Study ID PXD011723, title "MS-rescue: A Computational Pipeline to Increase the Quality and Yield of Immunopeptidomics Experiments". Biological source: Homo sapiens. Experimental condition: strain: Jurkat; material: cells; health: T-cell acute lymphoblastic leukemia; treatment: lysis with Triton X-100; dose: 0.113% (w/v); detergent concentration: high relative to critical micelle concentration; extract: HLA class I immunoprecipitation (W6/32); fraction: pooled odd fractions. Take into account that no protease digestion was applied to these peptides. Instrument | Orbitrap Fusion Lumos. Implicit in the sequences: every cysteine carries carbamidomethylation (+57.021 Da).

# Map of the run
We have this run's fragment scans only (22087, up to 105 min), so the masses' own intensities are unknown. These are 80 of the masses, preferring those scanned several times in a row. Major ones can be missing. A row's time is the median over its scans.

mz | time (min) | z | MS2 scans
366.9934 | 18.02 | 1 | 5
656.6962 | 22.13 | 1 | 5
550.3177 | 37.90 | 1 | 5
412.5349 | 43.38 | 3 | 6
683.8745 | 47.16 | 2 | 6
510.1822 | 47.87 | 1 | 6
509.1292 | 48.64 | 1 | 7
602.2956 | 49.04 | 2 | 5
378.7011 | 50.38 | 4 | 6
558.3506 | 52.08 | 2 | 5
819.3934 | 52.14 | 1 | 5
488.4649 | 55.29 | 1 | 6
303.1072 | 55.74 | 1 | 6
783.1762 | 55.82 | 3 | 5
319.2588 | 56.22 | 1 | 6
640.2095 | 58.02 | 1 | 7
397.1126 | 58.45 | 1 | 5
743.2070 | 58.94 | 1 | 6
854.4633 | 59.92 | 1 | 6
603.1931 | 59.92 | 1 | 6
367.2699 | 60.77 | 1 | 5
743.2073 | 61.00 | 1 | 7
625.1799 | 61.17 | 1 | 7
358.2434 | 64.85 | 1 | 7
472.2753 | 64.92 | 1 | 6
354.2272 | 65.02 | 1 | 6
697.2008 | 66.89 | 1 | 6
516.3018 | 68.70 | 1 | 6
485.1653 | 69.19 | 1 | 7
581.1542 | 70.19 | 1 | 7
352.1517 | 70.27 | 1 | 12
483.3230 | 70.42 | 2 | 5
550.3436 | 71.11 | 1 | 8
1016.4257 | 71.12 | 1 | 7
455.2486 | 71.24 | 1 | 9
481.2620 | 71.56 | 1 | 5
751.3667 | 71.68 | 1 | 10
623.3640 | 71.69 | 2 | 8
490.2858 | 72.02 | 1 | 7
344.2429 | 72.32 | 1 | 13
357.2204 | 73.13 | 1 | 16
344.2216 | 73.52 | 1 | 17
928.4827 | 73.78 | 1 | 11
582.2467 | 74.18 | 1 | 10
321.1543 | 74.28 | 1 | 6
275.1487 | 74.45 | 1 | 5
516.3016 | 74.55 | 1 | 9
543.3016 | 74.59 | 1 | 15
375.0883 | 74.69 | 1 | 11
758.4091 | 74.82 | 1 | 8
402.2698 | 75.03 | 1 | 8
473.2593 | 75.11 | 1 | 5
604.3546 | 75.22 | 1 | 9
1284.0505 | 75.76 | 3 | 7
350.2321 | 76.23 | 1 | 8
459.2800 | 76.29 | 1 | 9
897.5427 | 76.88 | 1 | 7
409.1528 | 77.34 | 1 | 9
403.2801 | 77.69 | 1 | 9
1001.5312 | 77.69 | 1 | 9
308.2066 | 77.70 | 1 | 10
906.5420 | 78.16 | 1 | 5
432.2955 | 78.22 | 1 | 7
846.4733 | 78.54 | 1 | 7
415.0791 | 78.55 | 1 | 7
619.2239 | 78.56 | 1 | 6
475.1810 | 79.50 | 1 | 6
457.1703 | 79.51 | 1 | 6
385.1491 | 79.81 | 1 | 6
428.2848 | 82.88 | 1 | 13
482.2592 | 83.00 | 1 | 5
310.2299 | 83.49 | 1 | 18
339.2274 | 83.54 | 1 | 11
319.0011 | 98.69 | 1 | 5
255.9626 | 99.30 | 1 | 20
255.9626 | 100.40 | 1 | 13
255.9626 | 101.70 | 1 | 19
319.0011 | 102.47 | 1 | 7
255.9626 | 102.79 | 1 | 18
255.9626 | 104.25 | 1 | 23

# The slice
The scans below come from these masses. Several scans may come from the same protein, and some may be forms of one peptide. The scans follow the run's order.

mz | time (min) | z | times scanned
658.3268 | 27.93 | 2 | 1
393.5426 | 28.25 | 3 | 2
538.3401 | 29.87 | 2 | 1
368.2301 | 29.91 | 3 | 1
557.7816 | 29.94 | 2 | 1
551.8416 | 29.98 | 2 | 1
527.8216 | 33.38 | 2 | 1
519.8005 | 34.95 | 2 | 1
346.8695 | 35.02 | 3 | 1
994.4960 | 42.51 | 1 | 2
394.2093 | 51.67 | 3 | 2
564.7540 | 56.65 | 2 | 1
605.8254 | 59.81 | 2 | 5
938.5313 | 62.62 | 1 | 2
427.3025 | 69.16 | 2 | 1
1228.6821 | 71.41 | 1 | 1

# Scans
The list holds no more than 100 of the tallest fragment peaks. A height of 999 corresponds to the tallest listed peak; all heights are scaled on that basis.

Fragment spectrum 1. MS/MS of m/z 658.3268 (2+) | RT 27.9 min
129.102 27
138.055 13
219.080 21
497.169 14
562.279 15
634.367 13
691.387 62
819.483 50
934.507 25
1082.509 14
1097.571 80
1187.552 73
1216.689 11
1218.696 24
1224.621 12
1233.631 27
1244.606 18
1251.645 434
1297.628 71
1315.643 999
Top candidate: AM[Oxidation]YDKGPFRSK
Confidence: 90%
Source protein: NAD(P)H dehydrogenase [quinone] 1 (NQO1, P15559)
Interpreted peaks:
129.102 y1-H2O
219.080 b2
497.169 b4
634.367 y5
691.387 y6
819.483 y7
934.507 y8
1082.509 b9
1097.571 y9
1244.606 y10
1315.643 p

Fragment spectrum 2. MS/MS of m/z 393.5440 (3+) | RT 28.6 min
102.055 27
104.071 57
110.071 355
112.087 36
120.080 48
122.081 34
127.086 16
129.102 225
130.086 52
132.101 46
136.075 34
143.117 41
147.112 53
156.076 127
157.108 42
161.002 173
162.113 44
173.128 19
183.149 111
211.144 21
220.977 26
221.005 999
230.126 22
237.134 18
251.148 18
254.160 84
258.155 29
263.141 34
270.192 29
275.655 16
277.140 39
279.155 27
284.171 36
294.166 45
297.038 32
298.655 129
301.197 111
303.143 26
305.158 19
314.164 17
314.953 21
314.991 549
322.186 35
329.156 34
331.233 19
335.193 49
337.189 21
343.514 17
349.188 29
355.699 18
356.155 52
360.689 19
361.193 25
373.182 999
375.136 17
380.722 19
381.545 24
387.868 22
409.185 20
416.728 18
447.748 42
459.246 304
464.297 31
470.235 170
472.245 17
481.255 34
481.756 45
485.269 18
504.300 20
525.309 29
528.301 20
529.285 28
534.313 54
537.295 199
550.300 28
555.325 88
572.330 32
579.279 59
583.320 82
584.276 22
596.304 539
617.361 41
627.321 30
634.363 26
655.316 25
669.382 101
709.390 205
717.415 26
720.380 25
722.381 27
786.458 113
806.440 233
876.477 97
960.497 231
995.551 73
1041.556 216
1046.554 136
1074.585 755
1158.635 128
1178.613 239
Top candidate: RTDPLHRFH
Confidence: 99%
Source protein: Protein FAM199X (FAM199X, Q6PEV8)
Interpreted peaks:
110.071 Imm-H
112.087 Imm-R-NH3
120.080 Imm-F
156.076 y1
230.126 y3(2+)
258.155 b2
298.655 y4(2+)
303.143 y2
356.155 b3-NH3
360.689 b6(2+)
373.182 b3
387.868 p-NH3(3+)
459.246 y3
470.235 b4
504.300 int. PLHR
555.325 a5
579.279 y4-NH3
583.320 b5
596.304 y4
709.390 y5
720.380 b6
806.440 y6
876.477 b7
1178.613 p

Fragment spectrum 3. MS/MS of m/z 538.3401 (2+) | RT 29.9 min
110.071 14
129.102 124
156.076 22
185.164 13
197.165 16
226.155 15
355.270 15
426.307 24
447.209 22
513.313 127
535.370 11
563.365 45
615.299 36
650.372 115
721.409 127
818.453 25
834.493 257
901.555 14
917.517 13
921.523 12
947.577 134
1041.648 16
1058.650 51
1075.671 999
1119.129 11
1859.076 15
Top candidate: KLLAHPLQR
Confidence: 99%
Source protein: BRISC and BRCA1-A complex member 1 (BABAM1, Q9NWV8)
Interpreted peaks:
110.071 Imm-H
355.270 b3
426.307 b4
513.313 y4
535.370 a5
563.365 b5
650.372 y5
721.409 y6
834.493 y7
901.555 b8
947.577 y8
1075.671 p

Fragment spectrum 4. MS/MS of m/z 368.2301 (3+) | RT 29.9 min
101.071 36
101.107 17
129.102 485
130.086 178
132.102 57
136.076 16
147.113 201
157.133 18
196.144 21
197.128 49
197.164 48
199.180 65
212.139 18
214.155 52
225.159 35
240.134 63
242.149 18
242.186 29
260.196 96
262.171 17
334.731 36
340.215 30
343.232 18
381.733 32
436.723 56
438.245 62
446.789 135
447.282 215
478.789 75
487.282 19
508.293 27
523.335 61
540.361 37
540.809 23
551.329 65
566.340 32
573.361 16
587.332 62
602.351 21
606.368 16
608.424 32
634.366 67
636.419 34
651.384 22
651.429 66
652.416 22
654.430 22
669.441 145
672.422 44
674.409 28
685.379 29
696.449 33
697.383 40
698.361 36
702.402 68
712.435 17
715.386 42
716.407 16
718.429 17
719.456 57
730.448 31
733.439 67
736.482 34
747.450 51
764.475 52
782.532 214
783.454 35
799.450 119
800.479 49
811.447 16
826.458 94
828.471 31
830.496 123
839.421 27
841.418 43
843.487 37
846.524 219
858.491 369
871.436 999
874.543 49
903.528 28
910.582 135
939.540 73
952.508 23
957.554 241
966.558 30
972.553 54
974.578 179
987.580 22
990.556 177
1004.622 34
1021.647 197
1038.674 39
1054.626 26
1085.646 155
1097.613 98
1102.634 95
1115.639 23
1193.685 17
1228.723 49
Top candidate: KQLGRIM[Oxidation]LK
Confidence: 99%
Source protein: Small nuclear ribonucleoprotein E (SNRPE, P62304)
Interpreted peaks:
101.071 Imm-Q
101.107 a1
129.102 y1-H2O
130.086 y1-NH3
147.113 y1
240.134 b2-NH3
242.186 y2-H2O
260.196 y2
340.215 b6-NH3(2+)
343.232 y3-CH4SO
478.789 b8(2+)
566.340 b5-NH3
669.441 y6-CH4SO
696.449 b6
716.407 y6-NH3
733.439 y6
826.458 b7-NH3
843.487 b7
846.524 y7
910.582 y8-CH4SO
939.540 b8-NH3
957.554 y8-NH3
974.578 y8

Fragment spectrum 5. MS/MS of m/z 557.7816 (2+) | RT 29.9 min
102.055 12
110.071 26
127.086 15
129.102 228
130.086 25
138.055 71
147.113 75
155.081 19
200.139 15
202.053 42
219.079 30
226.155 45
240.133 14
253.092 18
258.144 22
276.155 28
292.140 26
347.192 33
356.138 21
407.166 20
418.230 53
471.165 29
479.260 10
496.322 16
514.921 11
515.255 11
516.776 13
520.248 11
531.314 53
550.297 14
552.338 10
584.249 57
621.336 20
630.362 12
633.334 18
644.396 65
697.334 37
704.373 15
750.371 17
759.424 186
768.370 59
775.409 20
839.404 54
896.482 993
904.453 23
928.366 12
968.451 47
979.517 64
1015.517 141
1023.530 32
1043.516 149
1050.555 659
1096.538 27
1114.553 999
Top candidate: AM[Oxidation]HDIIAAEK
Confidence: 99%
Source protein: DNA-dependent protein kinase catalytic subunit (PRKDC, P78527)
Interpreted peaks:
102.055 Imm-E
110.071 Imm-H
129.102 y1-H2O
130.086 y1-NH3
147.113 y1
155.081 b2-CH4SO
219.079 b2
253.092 int. HD
258.144 y2-H2O
276.155 y2
292.140 b3-CH4SO
347.192 y3
356.138 b3
407.166 b4-CH4SO
418.230 y4
471.165 b4
479.260 int. HDII
520.248 b5-CH4SO
531.314 y5
584.249 b5
633.334 b6-CH4SO
644.396 y6
697.334 b6
704.373 b7-CH4SO
759.424 y7
768.370 b7
775.409 b8-CH4SO
839.404 b8
896.482 y8
904.453 b9-CH4SO
968.451 b9
979.517 y9-CH4SO
1043.516 y9
1114.553 p

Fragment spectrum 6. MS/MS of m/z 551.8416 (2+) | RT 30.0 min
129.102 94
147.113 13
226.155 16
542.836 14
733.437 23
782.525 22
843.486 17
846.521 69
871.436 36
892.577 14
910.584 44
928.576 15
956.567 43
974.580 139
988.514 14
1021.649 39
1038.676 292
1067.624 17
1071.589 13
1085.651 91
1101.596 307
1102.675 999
Same neutral mass as scan 4, in a different charge state and at about the same time. The peaks in common include that scan's b7, y1, y6, y7 and y8.
Top candidate: KQLGRIM[Oxidation]LK
Confidence: 90%
Source protein: Small nuclear ribonucleoprotein E (SNRPE, P62304)
Interpreted peaks:
129.102 y1-H2O
147.113 y1
542.836 p-H2O(2+)
733.437 y6
782.525 y7-CH4SO
843.486 b7
846.521 y7
892.577 b8-CH4SO
910.584 y8-CH4SO
928.576 a8
956.567 b8
974.580 y8
1102.675 p

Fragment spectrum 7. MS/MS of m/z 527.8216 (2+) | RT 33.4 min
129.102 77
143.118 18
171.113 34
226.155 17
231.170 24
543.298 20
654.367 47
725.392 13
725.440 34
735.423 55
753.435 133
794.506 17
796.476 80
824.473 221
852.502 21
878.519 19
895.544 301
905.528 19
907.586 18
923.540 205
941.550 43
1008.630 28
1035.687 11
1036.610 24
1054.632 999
Top candidate: RPNGTKVAVL
Confidence: 90%
Source protein: Atlastin-2 (ATL2, Q8NHH9)
Interpreted peaks:
231.170 y2
654.367 b6
725.440 a7
735.423 b7-H2O
753.435 b7
796.476 a8
824.473 b8
895.544 a9
905.528 b9-H2O
923.540 b9
1054.632 p

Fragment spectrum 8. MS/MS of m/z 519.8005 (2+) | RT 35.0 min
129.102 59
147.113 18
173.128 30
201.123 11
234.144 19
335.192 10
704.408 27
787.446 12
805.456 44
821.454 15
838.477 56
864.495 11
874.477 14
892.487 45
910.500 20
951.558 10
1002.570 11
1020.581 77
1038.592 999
Top candidate: SLYRIATSK
Confidence: 99%
Source protein: Molybdate-anion transporter (MFSD5, Q6N075)
Interpreted peaks:
129.102 y1-H2O
147.113 y1
173.128 a2
201.123 b2
234.144 y2
335.192 y3
704.408 b6
787.446 b7-H2O
805.456 b7
821.454 y7-NH3
838.477 y7
864.495 a8
874.477 b8-H2O
892.487 b8
951.558 y8
1038.592 p

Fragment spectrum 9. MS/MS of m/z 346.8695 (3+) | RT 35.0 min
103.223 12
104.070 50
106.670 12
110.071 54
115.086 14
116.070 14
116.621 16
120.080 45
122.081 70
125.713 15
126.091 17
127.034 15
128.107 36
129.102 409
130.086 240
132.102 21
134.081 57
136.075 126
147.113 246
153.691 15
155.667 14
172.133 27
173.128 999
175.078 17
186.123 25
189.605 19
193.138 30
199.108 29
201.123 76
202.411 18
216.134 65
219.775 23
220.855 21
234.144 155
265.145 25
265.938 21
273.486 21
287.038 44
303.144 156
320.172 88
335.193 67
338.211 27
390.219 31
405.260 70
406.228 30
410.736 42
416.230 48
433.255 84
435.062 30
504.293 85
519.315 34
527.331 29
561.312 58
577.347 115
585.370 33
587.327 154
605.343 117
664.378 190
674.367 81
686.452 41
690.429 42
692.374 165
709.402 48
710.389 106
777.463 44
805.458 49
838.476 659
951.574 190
The same neutral mass as scan 8, at another charge and at about the same time. The peaks in common include that scan's b2, b7, y1, y2, y3 and y7.
Top candidate: SLYRIATSK
Confidence: 99%
Source protein: Molybdate-anion transporter (MFSD5, Q6N075)
Interpreted peaks:
129.102 y1-H2O
130.086 y1-NH3
136.075 Imm-Y
147.113 y1
173.128 a2
201.123 b2
216.134 y2-H2O
234.144 y2
320.172 int. YR
335.193 y3
338.211 y6(2+)
406.228 y4
410.736 y7-H2O(2+)
433.255 int. LYR
504.293 int. YRIA
519.315 y5
777.463 a7
805.458 b7
838.476 y7

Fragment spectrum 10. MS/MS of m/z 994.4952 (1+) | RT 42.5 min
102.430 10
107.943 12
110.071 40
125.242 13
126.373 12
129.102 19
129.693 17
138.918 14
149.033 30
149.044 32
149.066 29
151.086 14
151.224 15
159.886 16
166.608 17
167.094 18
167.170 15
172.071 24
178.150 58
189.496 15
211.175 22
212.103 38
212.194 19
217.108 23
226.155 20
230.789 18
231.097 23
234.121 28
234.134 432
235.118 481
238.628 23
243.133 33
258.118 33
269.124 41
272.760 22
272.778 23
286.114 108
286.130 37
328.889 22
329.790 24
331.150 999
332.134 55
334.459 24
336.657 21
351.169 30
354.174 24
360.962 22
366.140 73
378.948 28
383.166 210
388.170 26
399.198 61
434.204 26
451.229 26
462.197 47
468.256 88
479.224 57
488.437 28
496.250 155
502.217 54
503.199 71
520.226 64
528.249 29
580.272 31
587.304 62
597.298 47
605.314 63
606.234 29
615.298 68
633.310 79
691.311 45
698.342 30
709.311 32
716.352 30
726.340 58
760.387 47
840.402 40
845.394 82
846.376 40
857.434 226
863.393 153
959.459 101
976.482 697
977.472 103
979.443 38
Top candidate: HPNGNITEL
Confidence: 99%
Source protein: Staphylococcal nuclease domain-containing protein 1 (SND1, Q7KZF4)
Interpreted peaks:
110.071 Imm-H
235.118 b2
243.133 y2-H2O
269.124 int. PNG
286.114 int. NGN
383.166 int. PNGN
388.170 b4-H2O
399.198 int. NGNI
496.250 int. PNGNI
502.217 b5-H2O
503.199 b5-NH3
520.226 b5
597.298 int. PNGNIT
605.314 a6
615.298 b6-H2O
633.310 b6
716.352 b7-H2O
760.387 y7
840.402 y8-NH3
845.394 b8-H2O
846.376 b8-NH3
857.434 y8
863.393 b8
976.482 p-H2O
977.472 p-NH3

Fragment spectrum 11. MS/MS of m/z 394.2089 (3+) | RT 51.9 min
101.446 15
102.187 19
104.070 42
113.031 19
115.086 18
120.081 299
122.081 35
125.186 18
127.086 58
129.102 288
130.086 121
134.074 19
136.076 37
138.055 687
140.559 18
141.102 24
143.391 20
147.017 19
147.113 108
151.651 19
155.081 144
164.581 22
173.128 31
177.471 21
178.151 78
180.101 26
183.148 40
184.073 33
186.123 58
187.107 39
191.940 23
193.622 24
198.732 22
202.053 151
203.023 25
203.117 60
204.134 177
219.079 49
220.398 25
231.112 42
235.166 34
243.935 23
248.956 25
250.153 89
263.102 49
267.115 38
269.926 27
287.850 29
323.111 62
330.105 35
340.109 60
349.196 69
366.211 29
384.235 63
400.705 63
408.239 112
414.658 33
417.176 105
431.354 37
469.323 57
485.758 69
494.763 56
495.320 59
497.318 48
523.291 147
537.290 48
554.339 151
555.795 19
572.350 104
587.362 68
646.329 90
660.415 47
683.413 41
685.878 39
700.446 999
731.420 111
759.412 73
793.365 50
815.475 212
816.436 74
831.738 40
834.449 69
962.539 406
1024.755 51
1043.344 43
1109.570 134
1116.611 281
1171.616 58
Top candidate: unassigned

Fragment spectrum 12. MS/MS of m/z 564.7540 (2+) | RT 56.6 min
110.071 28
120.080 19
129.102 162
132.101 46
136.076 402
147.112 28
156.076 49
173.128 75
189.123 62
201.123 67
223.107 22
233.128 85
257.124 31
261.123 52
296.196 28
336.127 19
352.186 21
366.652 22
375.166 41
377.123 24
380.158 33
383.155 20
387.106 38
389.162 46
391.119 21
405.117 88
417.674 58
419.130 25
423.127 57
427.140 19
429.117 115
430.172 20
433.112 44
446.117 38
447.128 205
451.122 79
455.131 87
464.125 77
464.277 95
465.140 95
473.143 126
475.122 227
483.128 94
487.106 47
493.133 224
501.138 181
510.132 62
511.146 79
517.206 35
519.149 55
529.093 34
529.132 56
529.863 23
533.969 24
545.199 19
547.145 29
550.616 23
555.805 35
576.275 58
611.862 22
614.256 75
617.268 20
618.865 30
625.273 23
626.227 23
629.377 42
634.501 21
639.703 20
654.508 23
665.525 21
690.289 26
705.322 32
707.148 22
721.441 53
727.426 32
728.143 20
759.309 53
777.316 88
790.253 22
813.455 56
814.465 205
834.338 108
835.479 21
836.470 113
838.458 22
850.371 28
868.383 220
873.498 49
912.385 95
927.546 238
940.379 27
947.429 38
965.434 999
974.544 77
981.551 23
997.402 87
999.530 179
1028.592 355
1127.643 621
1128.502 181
Top candidate: YPYEHSYGL
Confidence: 99%
Source protein: Atlastin-2 (ATL2, Q8NHH9)
Interpreted peaks:
110.071 Imm-H
132.101 y1
136.076 Imm-Y
189.123 y2
233.128 a2
261.123 b2
352.186 y3
380.158 b6-H2O(2+)
389.162 b6(2+)
430.172 int. YEH
517.206 int. YEHS
576.275 y5
614.256 int. PYEHS
690.289 b5
705.322 y6
759.309 b6-H2O
777.316 b6
850.371 y7-H2O
868.383 y7
912.385 a7
940.379 b7
947.429 y8-H2O
965.434 y8
997.402 b8
1128.502 p

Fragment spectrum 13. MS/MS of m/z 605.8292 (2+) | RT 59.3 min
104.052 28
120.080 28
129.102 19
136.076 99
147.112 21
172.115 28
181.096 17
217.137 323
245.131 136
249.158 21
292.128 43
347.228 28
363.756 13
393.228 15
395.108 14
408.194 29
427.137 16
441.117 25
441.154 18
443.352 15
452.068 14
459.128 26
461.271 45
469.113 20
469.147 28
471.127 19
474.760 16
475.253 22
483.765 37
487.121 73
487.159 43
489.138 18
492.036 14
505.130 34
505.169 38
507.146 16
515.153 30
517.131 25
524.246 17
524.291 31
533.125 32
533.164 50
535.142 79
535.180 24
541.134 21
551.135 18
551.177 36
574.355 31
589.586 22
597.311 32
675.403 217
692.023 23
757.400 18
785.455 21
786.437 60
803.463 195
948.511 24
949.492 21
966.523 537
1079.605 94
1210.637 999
Top candidate: MLYQTINSLK
Confidence: 99%
Source protein: Chitinase-3-like protein 2 (CHI3L2, Q15782)
Interpreted peaks:
104.052 Imm-M
129.102 y1-H2O
136.076 Imm-Y
147.112 y1
217.137 a2
245.131 b2
292.128 int. YQ
347.228 y3
393.228 y7-H2O(2+)
408.194 b3
461.271 y4
474.760 y8-H2O(2+)
475.253 y8-NH3(2+)
483.765 y8(2+)
574.355 y5
597.311 p-NH3(2+)
675.403 y6
785.455 y7-H2O
786.437 y7-NH3
803.463 y7
948.511 y8-H2O
949.492 y8-NH3
966.523 y8
1079.605 y9

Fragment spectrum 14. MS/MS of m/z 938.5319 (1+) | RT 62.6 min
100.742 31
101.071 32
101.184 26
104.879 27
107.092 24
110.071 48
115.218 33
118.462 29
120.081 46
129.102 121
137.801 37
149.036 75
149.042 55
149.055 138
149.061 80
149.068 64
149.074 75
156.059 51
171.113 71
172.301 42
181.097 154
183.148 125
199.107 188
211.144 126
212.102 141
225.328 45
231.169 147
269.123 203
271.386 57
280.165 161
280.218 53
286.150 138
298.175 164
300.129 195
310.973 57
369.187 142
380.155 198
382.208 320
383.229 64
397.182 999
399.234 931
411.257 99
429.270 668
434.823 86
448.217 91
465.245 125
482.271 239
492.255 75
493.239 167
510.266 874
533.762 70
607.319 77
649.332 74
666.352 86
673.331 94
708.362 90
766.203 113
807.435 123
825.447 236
Top candidate: LPNGQPTVL
Confidence: 99%
Source protein: Forkhead box protein P4 (FOXP4, Q8IVH2)
Interpreted peaks:
101.071 Imm-Q
183.148 a2
211.144 b2
231.169 y2
269.123 int. PNG
280.165 int. PTV-H2O
298.175 int. PTV
300.129 int. NGQ
382.208 b4
397.182 int. PNGQ
411.257 y4-H2O
429.270 y4
482.271 a5
492.255 b5-H2O
493.239 b5-NH3
510.266 b5
607.319 b6
708.362 b7
807.435 b8
825.447 y8

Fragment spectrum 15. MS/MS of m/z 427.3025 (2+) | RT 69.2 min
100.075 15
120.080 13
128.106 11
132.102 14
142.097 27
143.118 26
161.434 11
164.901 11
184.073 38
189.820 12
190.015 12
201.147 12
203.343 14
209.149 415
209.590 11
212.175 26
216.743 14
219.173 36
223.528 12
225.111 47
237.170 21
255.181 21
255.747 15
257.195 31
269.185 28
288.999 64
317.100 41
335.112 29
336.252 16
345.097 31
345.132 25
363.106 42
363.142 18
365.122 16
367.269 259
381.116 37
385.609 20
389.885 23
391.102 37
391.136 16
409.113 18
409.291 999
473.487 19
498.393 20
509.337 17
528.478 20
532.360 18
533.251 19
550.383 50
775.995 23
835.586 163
Top candidate: none found

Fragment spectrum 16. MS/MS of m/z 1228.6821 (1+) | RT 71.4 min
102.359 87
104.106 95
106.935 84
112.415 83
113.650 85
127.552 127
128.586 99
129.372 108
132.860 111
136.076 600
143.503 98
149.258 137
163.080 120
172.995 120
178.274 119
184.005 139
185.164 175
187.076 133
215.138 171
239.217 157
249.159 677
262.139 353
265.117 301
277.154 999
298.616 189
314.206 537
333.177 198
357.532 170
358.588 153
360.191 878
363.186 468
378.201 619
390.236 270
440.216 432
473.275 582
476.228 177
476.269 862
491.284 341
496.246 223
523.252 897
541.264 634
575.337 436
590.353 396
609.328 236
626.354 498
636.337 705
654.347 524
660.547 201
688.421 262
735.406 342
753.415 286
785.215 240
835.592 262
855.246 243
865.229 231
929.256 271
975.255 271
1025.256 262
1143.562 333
Top candidate: YLYTLVITDK
Confidence: 99%
Source protein: Large ribosomal subunit protein eL38 (RPL38, P63173)
Interpreted peaks:
136.076 Imm-Y
215.138 int. TL
249.159 a2
262.139 y2
265.117 int. YT
277.154 b2
314.206 int. TLV
360.191 int. LYT-H2O
363.186 y3
378.201 int. LYT
440.216 b3
476.269 y4
491.284 int. LYTL
541.264 b4
575.337 y5
626.354 a5
636.337 b5-H2O
654.347 b5
688.421 y6
735.406 b6-H2O
753.415 b6

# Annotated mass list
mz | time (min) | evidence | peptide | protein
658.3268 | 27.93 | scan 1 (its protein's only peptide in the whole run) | AM[Oxidation]YDKGPFRSK | NQO1 (rests on one peptide)
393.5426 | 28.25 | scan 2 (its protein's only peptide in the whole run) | RTDPLHRFH | FAM199X (rests on one peptide)
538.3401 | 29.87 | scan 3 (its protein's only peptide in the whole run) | KLLAHPLQR | BABAM1 (rests on one peptide)
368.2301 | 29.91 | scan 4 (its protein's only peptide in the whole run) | KQLGRIM[Oxidation]LK | SNRPE (rests on one peptide)
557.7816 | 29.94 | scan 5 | AM[Oxidation]HDIIAAEK | PRKDC
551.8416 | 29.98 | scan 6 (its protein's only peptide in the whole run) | KQLGRIM[Oxidation]LK | SNRPE (rests on one peptide)
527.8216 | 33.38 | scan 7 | RPNGTKVAVL | ATL2
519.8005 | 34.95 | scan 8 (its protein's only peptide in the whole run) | SLYRIATSK | MFSD5 (rests on one peptide)
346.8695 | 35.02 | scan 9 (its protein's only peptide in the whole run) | SLYRIATSK | MFSD5 (rests on one peptide)
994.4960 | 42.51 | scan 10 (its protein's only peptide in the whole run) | HPNGNITEL | SND1 (rests on one peptide)
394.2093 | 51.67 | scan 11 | no label | -
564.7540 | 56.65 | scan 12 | YPYEHSYGL | ATL2
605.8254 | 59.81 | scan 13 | MLYQTINSLK | CHI3L2
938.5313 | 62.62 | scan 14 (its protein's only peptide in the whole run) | LPNGQPTVL | FOXP4 (rests on one peptide)
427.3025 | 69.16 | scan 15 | no label | -
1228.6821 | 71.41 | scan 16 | YLYTLVITDK | RPL38

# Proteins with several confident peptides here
- Scans 7 and 12: 2 peptides of Atlastin-2 (ATL2, Q8NHH9). These scans cover residues 161-170 and 248-256 of its 583 residues.